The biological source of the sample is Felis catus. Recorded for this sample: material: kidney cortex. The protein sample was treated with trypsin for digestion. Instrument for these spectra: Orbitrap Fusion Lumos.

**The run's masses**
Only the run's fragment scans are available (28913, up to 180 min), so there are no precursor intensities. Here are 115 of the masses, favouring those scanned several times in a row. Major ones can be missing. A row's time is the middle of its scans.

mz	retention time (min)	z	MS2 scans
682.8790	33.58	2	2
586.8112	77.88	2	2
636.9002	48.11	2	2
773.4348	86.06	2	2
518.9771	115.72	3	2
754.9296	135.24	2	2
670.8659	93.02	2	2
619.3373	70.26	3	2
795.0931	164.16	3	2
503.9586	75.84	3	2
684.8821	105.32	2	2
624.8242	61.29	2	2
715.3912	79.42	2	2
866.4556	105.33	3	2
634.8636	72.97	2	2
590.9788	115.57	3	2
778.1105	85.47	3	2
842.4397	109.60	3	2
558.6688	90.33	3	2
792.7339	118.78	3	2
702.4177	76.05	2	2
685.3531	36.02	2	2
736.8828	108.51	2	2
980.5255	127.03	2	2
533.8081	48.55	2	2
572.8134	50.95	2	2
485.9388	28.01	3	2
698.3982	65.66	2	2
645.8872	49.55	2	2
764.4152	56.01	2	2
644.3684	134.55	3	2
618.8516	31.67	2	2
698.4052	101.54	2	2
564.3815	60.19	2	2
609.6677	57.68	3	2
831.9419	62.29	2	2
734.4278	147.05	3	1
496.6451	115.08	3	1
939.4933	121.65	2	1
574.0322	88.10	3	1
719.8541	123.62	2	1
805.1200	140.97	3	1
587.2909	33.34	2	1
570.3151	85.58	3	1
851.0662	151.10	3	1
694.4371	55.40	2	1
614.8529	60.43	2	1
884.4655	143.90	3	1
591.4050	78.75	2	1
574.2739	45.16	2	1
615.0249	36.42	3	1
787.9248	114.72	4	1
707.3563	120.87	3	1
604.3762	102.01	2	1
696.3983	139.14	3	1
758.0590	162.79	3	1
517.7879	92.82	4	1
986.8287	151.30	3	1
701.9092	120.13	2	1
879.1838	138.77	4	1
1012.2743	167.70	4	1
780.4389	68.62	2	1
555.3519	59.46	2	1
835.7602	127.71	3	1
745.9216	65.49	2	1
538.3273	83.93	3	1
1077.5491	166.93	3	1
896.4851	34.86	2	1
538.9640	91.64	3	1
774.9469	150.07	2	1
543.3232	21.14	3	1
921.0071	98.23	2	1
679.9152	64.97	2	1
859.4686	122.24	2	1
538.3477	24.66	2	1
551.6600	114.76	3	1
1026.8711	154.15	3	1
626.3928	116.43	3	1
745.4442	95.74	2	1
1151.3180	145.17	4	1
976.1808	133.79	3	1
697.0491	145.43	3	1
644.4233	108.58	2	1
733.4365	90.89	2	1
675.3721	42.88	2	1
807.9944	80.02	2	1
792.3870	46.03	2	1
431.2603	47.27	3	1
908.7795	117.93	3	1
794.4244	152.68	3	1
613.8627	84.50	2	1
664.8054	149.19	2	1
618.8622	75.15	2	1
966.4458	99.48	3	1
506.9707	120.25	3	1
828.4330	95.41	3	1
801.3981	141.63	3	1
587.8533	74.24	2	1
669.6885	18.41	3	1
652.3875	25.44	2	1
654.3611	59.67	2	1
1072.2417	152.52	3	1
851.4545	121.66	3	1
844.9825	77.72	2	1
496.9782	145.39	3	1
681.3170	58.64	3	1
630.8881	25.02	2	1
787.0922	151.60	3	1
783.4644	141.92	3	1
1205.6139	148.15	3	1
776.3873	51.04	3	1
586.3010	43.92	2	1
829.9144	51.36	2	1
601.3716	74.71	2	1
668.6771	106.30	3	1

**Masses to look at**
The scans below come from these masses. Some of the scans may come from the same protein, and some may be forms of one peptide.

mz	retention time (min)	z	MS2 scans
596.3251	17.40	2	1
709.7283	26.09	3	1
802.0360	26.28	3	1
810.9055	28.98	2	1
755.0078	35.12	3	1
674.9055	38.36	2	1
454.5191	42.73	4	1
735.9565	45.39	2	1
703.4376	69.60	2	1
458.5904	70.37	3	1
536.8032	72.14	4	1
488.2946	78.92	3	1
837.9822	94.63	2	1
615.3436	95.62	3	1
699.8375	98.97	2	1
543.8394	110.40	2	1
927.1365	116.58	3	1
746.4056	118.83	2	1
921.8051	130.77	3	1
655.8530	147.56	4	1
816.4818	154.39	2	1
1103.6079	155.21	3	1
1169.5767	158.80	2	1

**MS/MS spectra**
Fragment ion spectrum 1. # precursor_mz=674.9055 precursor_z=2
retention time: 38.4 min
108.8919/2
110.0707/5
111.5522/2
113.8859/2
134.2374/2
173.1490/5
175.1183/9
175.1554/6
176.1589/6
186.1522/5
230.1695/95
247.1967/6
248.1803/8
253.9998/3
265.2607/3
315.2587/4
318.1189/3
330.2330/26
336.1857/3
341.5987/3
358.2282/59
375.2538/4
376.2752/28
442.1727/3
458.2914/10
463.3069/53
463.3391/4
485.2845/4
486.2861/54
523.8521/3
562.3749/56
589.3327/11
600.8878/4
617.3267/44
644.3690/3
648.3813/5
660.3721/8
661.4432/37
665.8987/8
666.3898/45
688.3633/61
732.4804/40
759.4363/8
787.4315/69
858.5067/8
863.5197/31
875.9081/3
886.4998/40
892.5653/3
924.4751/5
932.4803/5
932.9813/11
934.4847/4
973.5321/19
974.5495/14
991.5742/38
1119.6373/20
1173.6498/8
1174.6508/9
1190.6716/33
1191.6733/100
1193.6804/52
Assignment: [TMT6plex]-QQMAVVSK[TMT6plex]
Confidence: confident, 99%
Also possible: none in contention
Peak assignments: 230.17 cleaved tag, 787.43 b_5, 688.36 b_4, 358.23 b_1, 562.37 y_3, 486.29 b_2, 463.31 y_2, 666.39 precursor-NH3++, 617.33 b_3, 732.48 y_5, 886.50 b_6, 991.57 y_7, 661.44 y_4, 863.52 y_6, 376.28 y_1, 330.23 a_1, 973.53 b_7, 974.55 y_7-NH3, 589.33 a_3, 458.29 a_2, 759.44 a_5, 858.51 a_6, 665.90 precursor-H2O++, 660.37 a_4

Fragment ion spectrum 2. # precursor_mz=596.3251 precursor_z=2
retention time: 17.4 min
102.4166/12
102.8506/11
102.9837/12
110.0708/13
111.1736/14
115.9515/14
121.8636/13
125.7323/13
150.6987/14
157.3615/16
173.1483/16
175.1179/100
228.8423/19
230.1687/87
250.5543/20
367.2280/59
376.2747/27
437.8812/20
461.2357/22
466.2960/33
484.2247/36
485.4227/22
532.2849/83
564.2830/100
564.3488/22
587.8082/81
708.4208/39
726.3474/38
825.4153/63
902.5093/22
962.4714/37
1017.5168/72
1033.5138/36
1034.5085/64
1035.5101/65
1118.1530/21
Assignment: [TMT6plex]-HVLEGHDR
Confidence: confident, 99%
Also possible: none in contention
Peak assignments: 175.12 y_1, 230.17 cleaved tag, 587.81 precursor-NH3++, 1017.52 b_7, 825.42 y_7, 367.23 b_1, 708.42 b_4, 726.35 y_6, 484.22 y_4, 466.30 b_2, 902.51 b_6, 110.07 imm(H)

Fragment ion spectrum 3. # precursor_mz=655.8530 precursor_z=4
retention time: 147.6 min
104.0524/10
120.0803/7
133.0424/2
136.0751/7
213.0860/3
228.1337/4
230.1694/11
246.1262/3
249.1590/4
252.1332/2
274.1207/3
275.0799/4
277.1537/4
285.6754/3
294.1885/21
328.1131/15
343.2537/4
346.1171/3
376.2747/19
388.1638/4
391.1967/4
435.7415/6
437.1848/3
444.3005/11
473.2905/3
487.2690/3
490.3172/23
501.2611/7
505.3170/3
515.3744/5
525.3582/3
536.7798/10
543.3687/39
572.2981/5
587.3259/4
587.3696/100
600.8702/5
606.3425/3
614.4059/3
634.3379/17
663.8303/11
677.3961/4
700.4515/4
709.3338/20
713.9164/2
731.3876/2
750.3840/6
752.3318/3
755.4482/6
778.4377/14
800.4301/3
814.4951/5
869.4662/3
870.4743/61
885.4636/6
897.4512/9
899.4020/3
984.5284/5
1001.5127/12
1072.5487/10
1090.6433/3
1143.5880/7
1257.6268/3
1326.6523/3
Assignment: [TMT6plex]-LTVPDDMAANC[Carbamidomethyl]IYLNIPNK[TMT6plex]
Confidence: confident, 99%
Also possible: none in contention
Peak assignments: 587.37 y_3, 870.47 b_6, 543.37 b_3, 490.32 y_2, 294.19 y_3++, 376.27 y_1, 328.11 internal PDD, 1001.51 b_7, 230.17 cleaved tag, 444.30 b_2, 1072.55 b_8, 104.05 imm(M), 1143.59 b_9, 136.08 imm(Y), 755.45 b_5, 814.50 y_5, 515.37 a_3, 388.16 internal NC[Carbamidomethyl]I, 275.08 internal NC[Carbamidomethyl], 343.25 b_1, 249.16 internal IY-CO, 700.45 y_4, 277.15 internal IY, 228.13 internal LN, 391.20 internal YLN, 525.36 b_3-H2O, 1257.63 b_10, 473.29 y_2-NH3, 246.13 internal C[Carbamidomethyl]I-CO, 213.09 internal PD, 1090.64 y_7, 285.68 y_3-NH3++, 437.18 internal C[Carbamidomethyl]IY, 274.12 internal C[Carbamidomethyl]I, 346.12 internal ANC[Carbamidomethyl], 133.04 imm(C(cam))

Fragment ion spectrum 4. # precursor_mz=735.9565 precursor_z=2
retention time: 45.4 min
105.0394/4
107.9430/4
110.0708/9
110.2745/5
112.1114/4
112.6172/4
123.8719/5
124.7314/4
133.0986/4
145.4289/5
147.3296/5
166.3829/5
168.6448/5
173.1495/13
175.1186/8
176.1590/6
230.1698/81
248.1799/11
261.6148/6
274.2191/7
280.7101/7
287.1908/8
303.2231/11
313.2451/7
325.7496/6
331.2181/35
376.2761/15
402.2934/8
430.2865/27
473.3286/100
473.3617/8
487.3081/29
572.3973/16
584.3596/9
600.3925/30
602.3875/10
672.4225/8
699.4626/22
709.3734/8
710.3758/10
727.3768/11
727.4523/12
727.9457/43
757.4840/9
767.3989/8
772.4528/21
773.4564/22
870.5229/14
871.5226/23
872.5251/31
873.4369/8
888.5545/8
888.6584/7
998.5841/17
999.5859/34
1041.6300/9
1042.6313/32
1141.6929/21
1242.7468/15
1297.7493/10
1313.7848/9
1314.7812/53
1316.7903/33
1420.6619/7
Assignment: [TMT6plex]-TVGIVGNQPK[TMT6plex]
Confidence: confident, 99%
Also possible: none in contention
Peak assignments: 473.33 y_2, 230.17 cleaved tag, 331.22 b_1, 600.39 b_4, 487.31 b_3, 430.29 b_2, 871.52 y_6, 699.46 b_5, 772.45 y_5, 998.58 b_8, 572.40 a_4, 376.28 y_1, 870.52 b_7, 303.22 a_1, 584.36 y_3-NH3, 1041.63 y_8, 402.29 a_2

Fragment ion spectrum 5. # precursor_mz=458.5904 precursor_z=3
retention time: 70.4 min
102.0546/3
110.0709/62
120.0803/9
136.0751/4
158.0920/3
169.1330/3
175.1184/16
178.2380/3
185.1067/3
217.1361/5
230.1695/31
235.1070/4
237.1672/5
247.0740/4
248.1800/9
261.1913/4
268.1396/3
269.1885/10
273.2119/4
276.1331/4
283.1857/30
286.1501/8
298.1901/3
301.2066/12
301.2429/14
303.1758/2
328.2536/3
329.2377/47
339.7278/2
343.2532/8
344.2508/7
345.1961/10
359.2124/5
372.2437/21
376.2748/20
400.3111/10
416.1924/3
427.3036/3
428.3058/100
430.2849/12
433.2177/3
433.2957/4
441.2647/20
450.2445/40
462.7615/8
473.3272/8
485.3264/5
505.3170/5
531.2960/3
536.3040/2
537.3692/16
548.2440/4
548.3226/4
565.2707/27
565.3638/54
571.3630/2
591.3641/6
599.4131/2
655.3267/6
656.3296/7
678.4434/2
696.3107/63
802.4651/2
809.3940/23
Assignment: [TMT6plex]-VVHIMDFQR
Confidence: confident, 99%
Also possible: none in contention
Peak assignments: 428.31 b_2, 696.31 y_5, 110.07 imm(H), 565.36 b_3, 329.24 b_1, 450.24 y_3, 230.17 cleaved tag, 283.19 b_3++, 565.27 y_4, 809.39 y_6, 175.12 y_1, 537.37 a_3, 301.24 a_1, 400.31 a_2, 120.08 imm(F), 286.15 y_2-NH3, 462.76 b_6++, 276.13 internal FQ, 247.07 internal MD, 548.24 y_4-NH3, 433.22 y_3-NH3, 158.09 y_1-NH3, 678.44 b_4, 339.73 b_4++, 303.18 y_2

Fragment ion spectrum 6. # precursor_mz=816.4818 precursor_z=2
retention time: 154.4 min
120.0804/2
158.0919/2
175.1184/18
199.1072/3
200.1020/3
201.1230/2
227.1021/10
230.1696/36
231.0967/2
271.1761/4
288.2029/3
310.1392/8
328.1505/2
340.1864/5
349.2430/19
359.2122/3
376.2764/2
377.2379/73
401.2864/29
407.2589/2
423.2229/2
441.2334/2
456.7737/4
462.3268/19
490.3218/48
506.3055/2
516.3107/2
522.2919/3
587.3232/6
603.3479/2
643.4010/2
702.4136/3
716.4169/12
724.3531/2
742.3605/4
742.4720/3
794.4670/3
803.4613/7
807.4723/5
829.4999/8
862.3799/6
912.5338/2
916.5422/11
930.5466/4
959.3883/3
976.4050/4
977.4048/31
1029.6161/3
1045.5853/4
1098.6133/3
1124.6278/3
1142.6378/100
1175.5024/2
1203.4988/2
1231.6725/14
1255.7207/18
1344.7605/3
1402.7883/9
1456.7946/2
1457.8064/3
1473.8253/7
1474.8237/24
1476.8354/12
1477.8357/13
Assignment: [TMT6plex]-FIPEITVSDILR
Confidence: confident, 99%
Also possible: none in contention
Peak assignments: 1142.64 y_10, 377.24 b_1, 490.32 b_2, 230.17 cleaved tag, 401.29 y_3, 462.33 a_2, 349.24 a_1, 175.12 y_1, 1255.72 y_11, 1231.67 b_9, 716.42 b_4, 916.54 y_8, 227.10 internal PE, 829.50 b_5, 803.46 y_7, 340.19 internal IPE, 807.47 precursor-H2O++, 930.55 b_6, 271.18 y_2-NH3, 1045.59 y_9, 199.11 internal PE-CO, 1124.63 y_10-H2O, 1344.76 b_10, 702.41 y_6, 1029.62 b_7, 288.20 y_2, 158.09 y_1-NH3, 441.23 internal PEIT, 201.12 internal TV, 120.08 imm(F), 603.35 y_5, 912.53 b_6-H2O, 516.31 y_4

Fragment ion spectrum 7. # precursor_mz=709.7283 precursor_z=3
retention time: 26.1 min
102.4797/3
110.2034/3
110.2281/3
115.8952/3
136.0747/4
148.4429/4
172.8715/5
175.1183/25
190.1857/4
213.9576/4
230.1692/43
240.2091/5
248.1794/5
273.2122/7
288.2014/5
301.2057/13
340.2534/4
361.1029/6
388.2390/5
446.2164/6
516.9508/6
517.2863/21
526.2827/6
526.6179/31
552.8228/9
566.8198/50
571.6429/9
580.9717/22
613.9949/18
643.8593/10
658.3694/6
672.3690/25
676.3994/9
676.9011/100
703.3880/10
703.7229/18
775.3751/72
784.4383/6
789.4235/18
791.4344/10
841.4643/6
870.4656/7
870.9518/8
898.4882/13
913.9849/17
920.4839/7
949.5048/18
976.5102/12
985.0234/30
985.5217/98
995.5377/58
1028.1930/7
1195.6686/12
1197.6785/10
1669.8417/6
Assignment: [TMT6plex]-ASGTNDK[TMT6plex]PGGPHYVLR
Confidence: confident, 99%
Also possible: none in contention
Peak assignments: 676.90 y_10++, 775.38 b_6, 995.54 y_9, 566.82 b_7++, 230.17 cleaved tag, 175.12 y_1, 672.37 b_10++, 703.72 precursor-H2O+++, 789.42 b_12++, 913.98 y_15++, 301.21 b_1, 898.49 y_8, 643.86 b_9++, 791.43 y_12++, 870.95 b_13++, 870.47 y_14++, 920.48 b_14++, 273.21 a_1, 841.46 y_7, 446.22 internal PGGPH, 784.44 y_6, 388.24 b_2, 288.20 y_2, 136.07 imm(Y)

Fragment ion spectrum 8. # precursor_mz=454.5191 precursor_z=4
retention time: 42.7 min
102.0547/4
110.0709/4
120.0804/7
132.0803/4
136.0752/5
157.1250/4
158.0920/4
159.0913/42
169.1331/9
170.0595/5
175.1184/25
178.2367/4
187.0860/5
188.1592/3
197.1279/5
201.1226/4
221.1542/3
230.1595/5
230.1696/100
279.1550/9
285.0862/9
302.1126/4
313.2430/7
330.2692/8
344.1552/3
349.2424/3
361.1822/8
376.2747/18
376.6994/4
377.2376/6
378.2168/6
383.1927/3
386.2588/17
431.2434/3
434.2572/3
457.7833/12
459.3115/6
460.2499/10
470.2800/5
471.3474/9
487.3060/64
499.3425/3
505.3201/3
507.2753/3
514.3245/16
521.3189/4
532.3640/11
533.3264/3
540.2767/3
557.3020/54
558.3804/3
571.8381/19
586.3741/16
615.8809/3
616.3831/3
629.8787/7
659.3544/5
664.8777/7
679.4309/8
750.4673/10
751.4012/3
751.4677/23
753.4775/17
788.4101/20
Assignment: K[TMT6plex]EWDLK[TMT6plex]PVADR
Confidence: confident, 98%
Also possible: none in contention
Peak assignments: 230.17 cleaved tag, 487.31 b_2, 557.30 y_5, 159.09 imm(W), 175.12 y_1, 788.41 b_4, 571.84 y_8++, 514.32 y_7++, 586.37 internal DLK[TMT6plex], 457.78 y_6++, 460.25 y_4, 169.13 internal PV-CO, 279.16 y_5++, 471.35 internal LK[TMT6plex], 361.18 y_3, 330.27 a_1, 664.88 y_9++, 629.88 b_6++, 459.31 a_2, 197.13 internal PV, 470.28 b_2-NH3, 302.11 internal WD, 158.09 y_1-NH3, 102.05 imm(E), 540.28 y_5-NH3, 505.32 y_7-H2O++, 344.16 y_3-NH3, 383.19 internal PVAD

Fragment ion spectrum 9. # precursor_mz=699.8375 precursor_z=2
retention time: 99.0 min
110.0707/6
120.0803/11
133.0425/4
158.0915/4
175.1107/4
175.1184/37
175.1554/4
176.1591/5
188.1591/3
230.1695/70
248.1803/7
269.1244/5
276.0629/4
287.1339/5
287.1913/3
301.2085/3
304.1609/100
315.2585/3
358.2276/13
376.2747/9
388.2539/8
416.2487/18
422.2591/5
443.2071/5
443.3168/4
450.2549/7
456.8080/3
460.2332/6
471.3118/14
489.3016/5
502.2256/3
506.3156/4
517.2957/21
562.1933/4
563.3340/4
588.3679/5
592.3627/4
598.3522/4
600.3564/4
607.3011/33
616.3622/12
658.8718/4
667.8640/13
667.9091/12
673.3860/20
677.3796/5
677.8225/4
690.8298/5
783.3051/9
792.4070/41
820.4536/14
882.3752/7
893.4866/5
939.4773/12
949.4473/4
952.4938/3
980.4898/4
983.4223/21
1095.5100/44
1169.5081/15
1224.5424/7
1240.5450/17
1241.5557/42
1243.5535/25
Assignment: [TMT6plex]-WTVGFC[Carbamidomethyl]DER
Confidence: confident, 99%
Also possible: none in contention
Peak assignments: 304.16 y_2, 230.17 cleaved tag, 1095.51 b_7, 175.12 y_1, 983.42 y_8, 517.30 b_2, 673.39 b_4, 416.25 b_1, 820.45 b_5, 616.36 b_3, 120.08 imm(F), 783.31 y_6, 388.25 a_1, 882.38 y_7, 1224.54 b_8, 588.37 a_3, 690.83 precursor-H2O++, 287.13 y_2-NH3, 489.30 a_2, 158.09 y_1-NH3, 598.35 b_3-H2O, 562.19 y_4-NH3, 980.49 b_6, 276.06 internal C[Carbamidomethyl]D, 133.04 imm(C(cam)), 952.49 a_6

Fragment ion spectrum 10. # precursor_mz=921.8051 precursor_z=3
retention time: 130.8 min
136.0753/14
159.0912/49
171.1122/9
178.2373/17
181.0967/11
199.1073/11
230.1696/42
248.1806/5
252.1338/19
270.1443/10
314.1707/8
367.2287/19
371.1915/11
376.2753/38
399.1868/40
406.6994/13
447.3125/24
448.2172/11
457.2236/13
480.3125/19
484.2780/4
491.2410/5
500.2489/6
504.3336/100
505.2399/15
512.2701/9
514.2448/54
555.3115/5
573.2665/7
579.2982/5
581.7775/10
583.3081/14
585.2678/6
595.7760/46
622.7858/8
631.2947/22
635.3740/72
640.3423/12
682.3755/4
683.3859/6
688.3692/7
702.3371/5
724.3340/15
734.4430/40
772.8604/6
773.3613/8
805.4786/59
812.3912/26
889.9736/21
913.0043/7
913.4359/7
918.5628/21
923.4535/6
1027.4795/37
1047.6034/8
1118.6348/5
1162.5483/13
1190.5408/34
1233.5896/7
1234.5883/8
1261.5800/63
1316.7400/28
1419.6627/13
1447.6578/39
Assignment: [TMT6plex]-HLC[Carbamidomethyl]GDTNYAWPTAEIAVMGAK[TMT6plex]
Confidence: confident, 99%
Also possible: none in contention
Peak assignments: 504.33 y_3, 635.37 y_4, 1261.58 b_9, 805.48 y_6, 514.24 b_7++, 159.09 imm(W), 595.78 b_8++, 230.17 cleaved tag, 399.19 internal PTAE, 734.44 y_5, 1447.66 b_10, 376.28 y_1, 1027.48 b_7, 1190.54 b_8, 1316.74 y_11, 812.39 b_5, 447.31 y_2, 631.29 b_9++, 918.56 y_7, 252.13 internal PTA-H2O, 480.31 b_2, 367.23 b_1, 505.24 b_7-H2O++, 724.33 b_10++, 136.08 imm(Y), 583.31 internal PTAEIA, 1419.66 a_10, 457.22 b_6++, 406.70 b_5++, 1162.55 a_8, 640.34 b_3, 199.11 internal PT, 181.10 internal PT-H2O, 448.22 b_6-H2O++, 270.14 internal PTA, 512.27 internal PTAEI, 171.11 internal AV, 1234.59 a_9 13C, 773.36 b_11++ 13C, 1047.60 y_8, 622.79 b_9-NH3++, 314.17 internal AEI, 1233.59 a_9, 913.44 b_6, 772.86 b_11++, 1118.63 y_9

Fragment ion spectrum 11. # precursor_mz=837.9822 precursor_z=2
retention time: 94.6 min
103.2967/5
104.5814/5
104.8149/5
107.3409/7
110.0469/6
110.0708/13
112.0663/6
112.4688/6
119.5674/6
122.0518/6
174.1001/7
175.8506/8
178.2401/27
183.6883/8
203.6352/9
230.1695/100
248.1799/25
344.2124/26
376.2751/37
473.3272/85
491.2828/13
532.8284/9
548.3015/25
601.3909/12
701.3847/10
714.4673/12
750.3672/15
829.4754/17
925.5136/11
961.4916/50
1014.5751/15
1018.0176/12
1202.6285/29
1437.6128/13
Assignment: [TMT6plex]-NFGIGQDIQPK[TMT6plex]
Confidence: confident, 99%
Also possible: none in contention
Peak assignments: 230.17 cleaved tag, 473.33 y_2, 961.49 b_7, 376.28 y_1, 1202.63 b_9, 344.21 b_1, 548.30 b_3, 1014.58 y_7, 491.28 b_2, 714.47 y_4, 601.39 y_3, 701.38 b_5-NH3

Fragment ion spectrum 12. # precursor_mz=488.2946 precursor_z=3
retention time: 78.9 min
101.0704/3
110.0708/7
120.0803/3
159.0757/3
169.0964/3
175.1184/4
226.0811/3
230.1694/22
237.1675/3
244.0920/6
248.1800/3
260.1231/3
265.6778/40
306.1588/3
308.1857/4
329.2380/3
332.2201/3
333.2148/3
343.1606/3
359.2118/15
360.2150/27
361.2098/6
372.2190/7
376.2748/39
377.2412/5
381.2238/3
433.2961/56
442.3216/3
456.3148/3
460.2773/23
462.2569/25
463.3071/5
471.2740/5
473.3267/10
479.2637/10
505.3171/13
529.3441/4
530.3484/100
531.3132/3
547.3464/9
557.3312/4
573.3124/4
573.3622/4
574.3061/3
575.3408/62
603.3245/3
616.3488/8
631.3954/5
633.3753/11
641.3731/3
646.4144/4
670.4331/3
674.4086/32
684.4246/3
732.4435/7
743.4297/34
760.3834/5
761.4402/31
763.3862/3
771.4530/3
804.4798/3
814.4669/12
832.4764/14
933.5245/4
Assignment: [TMT6plex]-MTLVSATPGK[TMT6plex]
Confidence: confident, 99%
Also possible: none in contention
Peak assignments: 530.35 y_3, 575.34 b_3, 433.30 y_2, 265.68 y_3++, 376.27 y_1, 743.43 b_5-H2O, 674.41 b_4, 761.44 b_5, 462.26 b_2, 230.17 cleaved tag, 832.48 b_6, 814.47 b_6-H2O, 547.35 a_3, 361.21 b_1, 631.40 y_4, 933.52 b_7, 557.33 b_3-H2O, 646.41 a_4, 804.48 a_6, 771.45 y_6-H2O, 159.08 internal SA, 260.12 internal SAT, 333.21 a_1, 684.42 y_5-H2O

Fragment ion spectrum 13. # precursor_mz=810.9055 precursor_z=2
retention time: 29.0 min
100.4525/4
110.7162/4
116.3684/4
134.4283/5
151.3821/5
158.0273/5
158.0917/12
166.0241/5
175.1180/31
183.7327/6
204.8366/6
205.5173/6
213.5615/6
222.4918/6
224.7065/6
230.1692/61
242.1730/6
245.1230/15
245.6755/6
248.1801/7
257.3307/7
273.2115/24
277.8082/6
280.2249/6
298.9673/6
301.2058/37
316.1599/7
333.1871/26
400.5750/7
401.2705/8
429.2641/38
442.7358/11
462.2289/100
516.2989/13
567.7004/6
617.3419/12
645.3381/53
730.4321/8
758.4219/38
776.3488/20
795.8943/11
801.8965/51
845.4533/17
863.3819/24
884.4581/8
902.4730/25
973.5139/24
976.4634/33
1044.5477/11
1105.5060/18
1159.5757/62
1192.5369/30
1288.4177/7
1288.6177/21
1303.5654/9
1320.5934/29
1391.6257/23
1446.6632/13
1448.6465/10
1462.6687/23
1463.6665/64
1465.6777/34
Assignment: [TMT6plex]-AQSELSGAADEASR
Confidence: confident, 99%
Also possible: none in contention
Peak assignments: 462.23 y_4, 1159.58 b_10, 230.17 cleaved tag, 645.34 b_4, 801.90 precursor-H2O++, 429.26 b_2, 758.42 b_5, 301.21 b_1, 976.46 y_10, 175.12 y_1, 1192.54 y_12, 1320.59 y_13, 333.19 y_3, 902.47 b_7, 973.51 b_8, 863.38 y_9, 273.21 a_1, 1288.62 b_11, 776.35 y_8, 1105.51 y_11, 845.45 b_6, 245.12 y_2-NH3, 516.30 b_3, 158.09 y_1-NH3, 617.34 a_4, 1044.55 b_9, 1303.57 y_13-NH3, 884.46 b_7-H2O, 401.27 a_2, 316.16 y_3-NH3

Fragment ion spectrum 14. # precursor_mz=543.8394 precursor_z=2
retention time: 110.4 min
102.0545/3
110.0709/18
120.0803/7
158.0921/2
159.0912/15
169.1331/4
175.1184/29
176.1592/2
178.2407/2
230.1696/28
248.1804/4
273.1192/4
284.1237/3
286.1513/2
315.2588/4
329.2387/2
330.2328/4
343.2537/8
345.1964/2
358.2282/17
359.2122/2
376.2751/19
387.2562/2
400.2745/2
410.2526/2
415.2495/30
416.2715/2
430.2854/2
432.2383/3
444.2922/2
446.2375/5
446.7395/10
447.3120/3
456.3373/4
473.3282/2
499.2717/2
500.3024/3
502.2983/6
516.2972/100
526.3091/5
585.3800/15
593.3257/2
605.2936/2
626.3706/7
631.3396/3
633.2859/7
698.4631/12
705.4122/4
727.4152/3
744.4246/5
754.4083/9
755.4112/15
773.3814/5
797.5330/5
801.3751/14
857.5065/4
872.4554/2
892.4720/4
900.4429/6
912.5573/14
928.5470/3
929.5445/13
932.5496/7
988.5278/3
Assignment: [TMT6plex]-LIELVDR
Confidence: confident, 99%
Also possible: none in contention
Peak assignments: 175.12 y_1, 230.17 cleaved tag, 585.38 b_3, 912.56 b_6, 698.46 b_4, 343.25 b_1, 502.30 y_4, 744.42 y_6, 797.53 b_5, 456.34 b_2, 273.12 y_2-NH3, 315.26 a_1, 102.05 imm(E), 631.34 y_5, 158.09 y_1-NH3

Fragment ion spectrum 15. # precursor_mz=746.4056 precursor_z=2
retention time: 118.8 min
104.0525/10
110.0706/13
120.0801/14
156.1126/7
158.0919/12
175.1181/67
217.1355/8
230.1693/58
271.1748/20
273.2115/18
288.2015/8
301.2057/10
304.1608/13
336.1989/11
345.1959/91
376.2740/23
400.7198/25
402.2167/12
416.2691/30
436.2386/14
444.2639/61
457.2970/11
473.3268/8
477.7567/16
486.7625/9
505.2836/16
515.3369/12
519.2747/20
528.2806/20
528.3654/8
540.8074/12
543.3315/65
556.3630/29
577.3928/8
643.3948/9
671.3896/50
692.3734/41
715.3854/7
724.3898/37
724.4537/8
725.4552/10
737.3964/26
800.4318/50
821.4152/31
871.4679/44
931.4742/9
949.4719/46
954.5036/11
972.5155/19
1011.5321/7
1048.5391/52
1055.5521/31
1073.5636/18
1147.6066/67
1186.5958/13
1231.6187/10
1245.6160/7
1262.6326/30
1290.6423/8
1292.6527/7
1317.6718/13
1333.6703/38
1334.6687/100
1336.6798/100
Assignment: [TMT6plex]-DVVQEATTMLR
Confidence: confident, 99%
Also possible: none in contention
Peak assignments: 345.20 b_1, 175.12 y_1, 1147.61 y_10, 543.33 b_3, 444.26 b_2, 230.17 cleaved tag, 1048.54 y_9, 671.39 b_4, 800.43 b_5, 949.47 y_8, 871.47 b_6, 692.37 y_6, 1055.55 b_8-H2O, 821.42 y_7, 416.27 a_2, 737.40 precursor-H2O++, 271.17 y_2-NH3, 972.52 b_7, 1073.56 b_8, 1186.60 b_9-H2O, 515.34 a_3, 402.22 y_3-NH3, 158.09 y_1-NH3, 954.50 b_7-H2O, 104.05 imm(M), 643.39 a_4, 288.20 y_2

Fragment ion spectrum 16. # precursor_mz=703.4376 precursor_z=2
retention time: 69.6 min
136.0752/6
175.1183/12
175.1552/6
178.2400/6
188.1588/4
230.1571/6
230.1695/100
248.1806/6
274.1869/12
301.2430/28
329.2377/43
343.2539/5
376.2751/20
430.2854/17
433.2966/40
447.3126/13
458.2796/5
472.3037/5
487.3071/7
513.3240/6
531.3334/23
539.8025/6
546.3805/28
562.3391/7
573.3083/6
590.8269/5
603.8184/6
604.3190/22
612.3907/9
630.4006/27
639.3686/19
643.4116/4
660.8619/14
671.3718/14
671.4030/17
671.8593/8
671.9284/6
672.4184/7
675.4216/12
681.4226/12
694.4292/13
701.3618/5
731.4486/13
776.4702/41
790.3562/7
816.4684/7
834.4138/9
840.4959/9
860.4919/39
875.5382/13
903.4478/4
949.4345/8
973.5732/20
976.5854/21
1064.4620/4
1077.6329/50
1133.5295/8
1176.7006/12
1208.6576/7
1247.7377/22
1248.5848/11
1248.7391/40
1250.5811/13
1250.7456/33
Assignment: [TMT6plex]-VTTVTEIGK[TMT6plex]
Confidence: confident, 99%
Also possible: none in contention
Peak assignments: 230.17 cleaved tag, 1077.63 y_8, 329.24 b_1, 776.47 y_5, 433.30 y_2, 860.49 b_6, 301.24 a_1, 546.38 y_3, 630.40 b_4, 531.33 b_3, 976.59 y_7, 973.57 b_7, 376.28 y_1, 430.29 b_2, 731.45 b_5, 694.43 precursor-H2O++, 875.54 y_6, 675.42 y_4, 612.39 b_4-H2O, 513.32 b_3-H2O

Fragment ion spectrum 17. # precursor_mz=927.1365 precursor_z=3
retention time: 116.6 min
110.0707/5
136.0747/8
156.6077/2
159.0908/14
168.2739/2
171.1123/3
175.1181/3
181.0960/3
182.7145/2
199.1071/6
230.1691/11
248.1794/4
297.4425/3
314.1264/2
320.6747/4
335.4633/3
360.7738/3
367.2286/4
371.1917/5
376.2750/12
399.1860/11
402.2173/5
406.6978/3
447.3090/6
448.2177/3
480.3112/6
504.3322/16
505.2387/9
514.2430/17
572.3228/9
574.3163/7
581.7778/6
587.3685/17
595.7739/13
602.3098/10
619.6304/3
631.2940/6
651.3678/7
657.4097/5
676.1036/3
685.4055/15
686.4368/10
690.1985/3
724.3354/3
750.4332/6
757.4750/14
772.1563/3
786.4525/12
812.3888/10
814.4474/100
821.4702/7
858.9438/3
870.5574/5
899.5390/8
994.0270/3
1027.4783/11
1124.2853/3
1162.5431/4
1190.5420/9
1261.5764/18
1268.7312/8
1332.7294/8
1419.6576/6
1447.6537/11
Relative to scan 10, the neutral mass is about 15.99 Da heavier. Shared peaks include scan 10's b_8++, b_9, b_9++, b_10, b_10++, y_1, y_2 and y_3. Moved by the same mass: scan 10's y_4 to 651.37, y_5 to 750.43, y_6 to 821.47, y_11 to 1332.73.
Assignment: [TMT6plex]-HLC[Carbamidomethyl]GDTNYAWPTAEIAVM[Oxidation]GAK[TMT6plex]
Confidence: confident, 99%
Also possible: none in contention
Peak assignments: 1261.58 b_9, 514.24 b_7++, 587.37 y_4-CH4SO, 504.33 y_3, 757.48 y_6-CH4SO, 159.09 imm(W), 595.77 b_8++, 376.28 y_1, 1027.48 b_7, 230.17 cleaved tag, 399.19 internal PTAE, 1447.65 b_10, 686.44 y_5-CH4SO, 812.39 b_5, 505.24 b_7-H2O++, 1190.54 b_8, 1268.73 y_11-CH4SO, 136.07 imm(Y), 1332.73 y_11, 821.47 y_6, 651.37 y_4, 480.31 b_2, 750.43 y_5, 1419.66 a_10, 631.29 b_9++, 447.31 y_2, 870.56 y_7-CH4SO, 110.07 imm(H), 1162.54 a_8, 320.67 b_3++, 367.23 b_1, 448.22 b_6-H2O++, 724.34 b_10++, 406.70 b_5++

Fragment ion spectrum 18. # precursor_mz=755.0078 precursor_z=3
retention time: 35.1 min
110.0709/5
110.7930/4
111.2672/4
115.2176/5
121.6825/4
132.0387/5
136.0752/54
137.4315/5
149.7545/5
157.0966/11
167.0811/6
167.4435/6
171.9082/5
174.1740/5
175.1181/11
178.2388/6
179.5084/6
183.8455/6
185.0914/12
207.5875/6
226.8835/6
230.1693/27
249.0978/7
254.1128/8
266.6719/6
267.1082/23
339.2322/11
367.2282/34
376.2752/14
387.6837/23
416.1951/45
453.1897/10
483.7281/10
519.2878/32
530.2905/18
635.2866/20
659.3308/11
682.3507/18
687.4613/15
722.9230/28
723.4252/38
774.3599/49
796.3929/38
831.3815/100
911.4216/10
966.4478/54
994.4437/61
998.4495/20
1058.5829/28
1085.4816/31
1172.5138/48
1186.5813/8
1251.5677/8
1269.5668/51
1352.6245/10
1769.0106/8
Assignment: [TMT6plex]-HYEDGYPSSSDNYGSLSR
Confidence: confident, 99%
Also possible: none in contention
Peak assignments: 831.38 b_5, 994.44 b_6, 136.08 imm(Y), 966.45 a_6, 1269.57 y_12, 774.36 b_4, 1172.51 y_11, 416.20 b_5++, 796.39 y_7, 367.23 b_1, 519.29 y_5, 1085.48 y_10, 230.17 cleaved tag, 387.68 b_4++, 635.29 y_12++, 998.45 y_9, 530.29 b_2, 682.35 y_6, 185.09 internal PS, 175.12 y_1, 157.10 internal PS-CO, 339.23 a_1, 659.33 b_3, 911.42 y_8, 1251.57 y_12-H2O, 167.08 internal PS-H2O, 110.07 imm(H)

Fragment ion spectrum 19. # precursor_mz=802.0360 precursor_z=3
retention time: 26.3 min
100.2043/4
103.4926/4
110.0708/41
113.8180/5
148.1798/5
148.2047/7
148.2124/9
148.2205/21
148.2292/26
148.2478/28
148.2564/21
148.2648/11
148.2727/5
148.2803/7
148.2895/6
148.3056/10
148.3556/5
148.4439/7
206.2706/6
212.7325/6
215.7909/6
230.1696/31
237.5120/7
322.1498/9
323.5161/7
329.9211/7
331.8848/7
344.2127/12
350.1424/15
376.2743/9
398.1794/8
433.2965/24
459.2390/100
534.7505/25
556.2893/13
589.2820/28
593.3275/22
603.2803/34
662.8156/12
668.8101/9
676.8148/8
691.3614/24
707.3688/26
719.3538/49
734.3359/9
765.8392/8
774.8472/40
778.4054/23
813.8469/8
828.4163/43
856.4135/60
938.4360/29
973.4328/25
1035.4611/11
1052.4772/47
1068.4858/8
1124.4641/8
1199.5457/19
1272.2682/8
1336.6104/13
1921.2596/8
Assignment: [TMT6plex]-NDPYHPDHFNC[Carbamidomethyl]ANC[Carbamidomethyl]GK[TMT6plex]
Confidence: confident, 99%
Also possible: none in contention
Peak assignments: 459.24 b_2, 856.41 b_5, 719.35 b_4, 1052.48 y_7, 828.42 a_5, 110.07 imm(H), 774.85 y_11++, 603.28 b_8++, 230.17 cleaved tag, 938.44 y_6, 707.37 y_4, 973.43 y_14++, 534.75 b_7++, 691.36 a_4, 433.30 y_2, 778.41 y_5, 593.33 y_3, 1199.55 y_8, 350.14 internal HPD, 556.29 b_3, 1336.61 y_9, 344.21 b_1, 1035.46 y_7-NH3, 376.27 y_1, 668.81 y_9++, 676.81 b_9++, 398.18 internal PYH, 765.84 y_11-H2O++, 1068.49 b_7, 813.85 b_11++

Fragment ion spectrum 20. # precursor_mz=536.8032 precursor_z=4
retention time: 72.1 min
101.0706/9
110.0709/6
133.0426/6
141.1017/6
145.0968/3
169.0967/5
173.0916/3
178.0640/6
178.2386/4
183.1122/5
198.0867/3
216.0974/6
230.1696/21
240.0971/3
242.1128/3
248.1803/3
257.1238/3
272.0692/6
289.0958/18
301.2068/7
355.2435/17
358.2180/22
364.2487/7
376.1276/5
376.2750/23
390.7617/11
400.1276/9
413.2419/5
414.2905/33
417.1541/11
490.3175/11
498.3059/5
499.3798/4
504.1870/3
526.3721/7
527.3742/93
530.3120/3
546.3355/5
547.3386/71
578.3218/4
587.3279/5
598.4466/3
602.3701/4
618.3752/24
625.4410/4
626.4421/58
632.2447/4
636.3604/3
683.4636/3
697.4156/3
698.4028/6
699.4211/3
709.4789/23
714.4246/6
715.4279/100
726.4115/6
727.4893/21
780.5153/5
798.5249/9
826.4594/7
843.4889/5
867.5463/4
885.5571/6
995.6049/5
Assignment: [TMT6plex]-ALLVTASQC[Carbamidomethyl]QQPAGNK[TMT6plex]
Confidence: confident, 99%
Also possible: none in contention
Peak assignments: 715.43 y_5, 527.37 b_3, 547.34 y_3, 626.44 b_4, 414.29 b_2, 618.38 y_4, 709.48 b_5-H2O, 376.28 y_1, 358.22 y_5++, 727.49 b_5, 230.17 cleaved tag, 289.10 internal QC[Carbamidomethyl], 490.32 y_2, 417.15 internal QC[Carbamidomethyl]Q, 101.07 imm(Q), 798.52 b_6, 301.21 b_1, 826.46 y_6-NH3, 885.56 b_7, 141.10 internal PA-CO, 698.40 y_5-NH3, 216.10 internal SQ, 133.04 imm(C(cam)), 995.60 b_8-H2O, 843.49 y_6, 169.10 internal PA, 780.52 b_6-H2O, 376.13 internal SQC[Carbamidomethyl], 499.38 a_3, 867.55 b_7-H2O, 257.12 internal QQ, 145.10 internal TA-CO, 598.45 a_4, 173.09 internal TA, 530.31 y_3-NH3, 198.09 internal SQ-H2O, 504.19 internal SQC[Carbamidomethyl]Q

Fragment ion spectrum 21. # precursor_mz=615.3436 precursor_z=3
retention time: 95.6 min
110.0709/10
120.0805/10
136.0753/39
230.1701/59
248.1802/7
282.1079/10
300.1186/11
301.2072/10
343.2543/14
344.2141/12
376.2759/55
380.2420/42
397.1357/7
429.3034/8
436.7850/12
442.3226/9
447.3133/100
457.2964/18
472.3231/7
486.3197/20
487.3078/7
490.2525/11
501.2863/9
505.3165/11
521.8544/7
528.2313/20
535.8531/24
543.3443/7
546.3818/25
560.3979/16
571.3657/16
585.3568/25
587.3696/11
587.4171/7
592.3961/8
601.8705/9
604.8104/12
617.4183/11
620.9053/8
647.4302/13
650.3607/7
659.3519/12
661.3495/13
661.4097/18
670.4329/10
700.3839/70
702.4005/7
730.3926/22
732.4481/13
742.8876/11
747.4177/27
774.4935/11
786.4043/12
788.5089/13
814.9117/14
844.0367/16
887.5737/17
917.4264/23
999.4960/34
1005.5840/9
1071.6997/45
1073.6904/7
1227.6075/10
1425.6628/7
Assignment: [TMT6plex]-NIQDPSDLDAVAK[TMT6plex]
Confidence: confident, 99%
Also possible: none in contention
Peak assignments: 447.31 y_2, 700.38 b_4, 230.17 cleaved tag, 376.28 y_1, 999.50 b_7, 546.38 y_3, 585.36 b_3, 528.23 internal PSDLD, 457.30 b_2, 732.45 y_5, 344.21 b_1, 617.42 y_4, 300.12 internal DPS, 282.11 internal DPS-H2O, 1227.61 b_9, 429.30 a_2

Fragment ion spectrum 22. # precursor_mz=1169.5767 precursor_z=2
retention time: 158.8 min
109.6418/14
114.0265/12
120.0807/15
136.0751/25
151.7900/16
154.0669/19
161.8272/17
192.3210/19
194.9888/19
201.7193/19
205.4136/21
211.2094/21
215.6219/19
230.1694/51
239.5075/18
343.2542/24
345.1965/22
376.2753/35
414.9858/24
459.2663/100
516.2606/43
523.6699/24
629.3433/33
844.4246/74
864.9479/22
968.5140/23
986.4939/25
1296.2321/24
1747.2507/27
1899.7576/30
Assignment: [TMT6plex]-DGNLIEDFVFDGGVGDIGNR
Confidence: probable, 90%
Also possible: none in contention
Peak assignments: 459.27 y_4, 844.42 y_9, 230.17 cleaved tag, 516.26 b_3, 629.34 b_4, 986.49 b_7, 345.20 b_1, 120.08 imm(F)

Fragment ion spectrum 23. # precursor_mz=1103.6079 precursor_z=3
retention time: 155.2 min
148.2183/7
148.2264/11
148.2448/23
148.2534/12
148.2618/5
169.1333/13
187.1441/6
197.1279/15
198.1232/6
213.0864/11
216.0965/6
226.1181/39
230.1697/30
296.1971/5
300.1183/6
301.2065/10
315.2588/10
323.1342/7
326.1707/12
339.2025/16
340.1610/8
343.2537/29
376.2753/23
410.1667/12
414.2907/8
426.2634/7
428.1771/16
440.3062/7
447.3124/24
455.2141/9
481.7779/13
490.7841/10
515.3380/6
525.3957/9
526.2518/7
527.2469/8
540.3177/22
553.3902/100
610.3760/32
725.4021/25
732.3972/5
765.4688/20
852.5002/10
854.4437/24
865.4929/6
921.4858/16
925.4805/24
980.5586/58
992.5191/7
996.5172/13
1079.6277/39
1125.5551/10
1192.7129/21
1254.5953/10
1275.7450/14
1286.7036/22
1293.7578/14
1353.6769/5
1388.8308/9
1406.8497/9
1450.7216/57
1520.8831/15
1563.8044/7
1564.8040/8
Assignment: [TMT6plex]-LPIPDSQVITINPQLPVEEAAEDYAK[TMT6plex]
Confidence: confident, 99%
Also possible: none in contention
Peak assignments: 553.39 b_3, 980.56 b_7, 1450.72 y_11, 1079.63 b_8, 226.12 internal PQ, 610.38 y_3, 230.17 cleaved tag, 343.25 b_1, 725.40 y_4, 854.44 y_5, 447.31 y_2, 925.48 y_6, 376.28 y_1, 1192.71 b_9, 765.47 b_5, 339.20 internal PQL, 428.18 internal PDSQ, 1520.88 b_12, 197.13 internal PV, 1275.75 b_10-H2O, 1293.76 b_10, 169.13 internal PV-CO, 996.52 y_7, 326.17 internal IPD, 213.09 internal PD, 1125.56 y_8, 852.50 b_6, 1254.60 y_9, 315.26 a_1, 1388.83 b_11-H2O, 455.21 internal PVEE, 1406.85 b_11, 525.40 a_3, 527.25 internal PDSQV, 340.16 internal NPQ, 1564.80 y_12 13C, 440.31 b_2, 1563.80 y_12, 526.25 internal PVEEA, 216.10 internal SQ, 300.12 internal PDS, 198.12 internal PQ-CO, 1353.68 y_10

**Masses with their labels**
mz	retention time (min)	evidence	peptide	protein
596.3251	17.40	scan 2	[TMT6plex]-HVLEGHDR	COPA
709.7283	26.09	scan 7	[TMT6plex]-ASGTNDK[TMT6plex]PGGPHYVLR	ALDH4A1
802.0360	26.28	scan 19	[TMT6plex]-NDPYHPDHFNC[Carbamidomethyl]ANC[Carbamidomethyl]GK[TMT6plex]	LIMS1
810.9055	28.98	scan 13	[TMT6plex]-AQSELSGAADEASR	ATP5F1D
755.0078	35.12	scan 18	[TMT6plex]-HYEDGYPSSSDNYGSLSR	CTNND1
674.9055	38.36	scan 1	[TMT6plex]-QQMAVVSK[TMT6plex]	AMT
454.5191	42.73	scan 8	K[TMT6plex]EWDLK[TMT6plex]PVADR	ALDH4A1
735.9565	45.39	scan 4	[TMT6plex]-TVGIVGNQPK[TMT6plex]	PCCB
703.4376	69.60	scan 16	[TMT6plex]-VTTVTEIGK[TMT6plex]	COPA
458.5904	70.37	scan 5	[TMT6plex]-VVHIMDFQR	MATR3
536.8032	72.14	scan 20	[TMT6plex]-ALLVTASQC[Carbamidomethyl]QQPAGNK[TMT6plex]	CAP1
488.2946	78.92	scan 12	[TMT6plex]-MTLVSATPGK[TMT6plex]	ACOT13
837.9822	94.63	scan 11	[TMT6plex]-NFGIGQDIQPK[TMT6plex]	RPL7A
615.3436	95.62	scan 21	[TMT6plex]-NIQDPSDLDAVAK[TMT6plex]	FAM120A
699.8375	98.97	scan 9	[TMT6plex]-WTVGFC[Carbamidomethyl]DER	PGLS
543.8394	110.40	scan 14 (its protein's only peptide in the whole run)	[TMT6plex]-LIELVDR	MBLAC2 (rests on one peptide)
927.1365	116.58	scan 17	[TMT6plex]-HLC[Carbamidomethyl]GDTNYAWPTAEIAVM[Oxidation]GAK[TMT6plex]	PCCB
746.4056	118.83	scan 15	[TMT6plex]-DVVQEATTMLR	ALDH4A1
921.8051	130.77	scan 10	[TMT6plex]-HLC[Carbamidomethyl]GDTNYAWPTAEIAVMGAK[TMT6plex]	PCCB
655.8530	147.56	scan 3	[TMT6plex]-LTVPDDMAANC[Carbamidomethyl]IYLNIPNK[TMT6plex]	DDAH1
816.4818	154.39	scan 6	[TMT6plex]-FIPEITVSDILR	L2HGDH
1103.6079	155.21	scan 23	[TMT6plex]-LPIPDSQVITINPQLPVEEAAEDYAK[TMT6plex]	PGLS
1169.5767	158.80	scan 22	[TMT6plex]-DGNLIEDFVFDGGVGDIGNR	L2HGDH

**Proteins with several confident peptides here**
- Scans 2 and 16: 2 peptides of Coatomer subunit alpha (COPA, A0ABI7WVH3). These scans cover residues 199-206 and 1212-1220 of its 1233 residues.
- Scans 4, 10 and 17: 2 peptides of Propionyl-CoA carboxylase beta chain, mitochondrial (PCCB, A0ABI7ZI80). These scans cover residues 351-360 and 446-466 of its 539 residues.
- Scans 6 and 22: 2 peptides of L-2-hydroxyglutarate dehydrogenase, mitochondrial (L2HGDH, A0ABI7WK43). These scans cover residues 394-405 and 418-437 of its 469 residues.
- Scans 7, 8 and 15: 3 peptides of Multifunctional fusion protein (ALDH4A1, A0ABI7YPM2). These scans cover residues 114-124, 488-498 and 525-540 of its 607 residues.
- Scans 9 and 23: 2 peptides of 6-phosphogluconolactonase (PGLS, A0ABI8AAY0). These scans cover residues 73-81 and 103-128 of its 258 residues.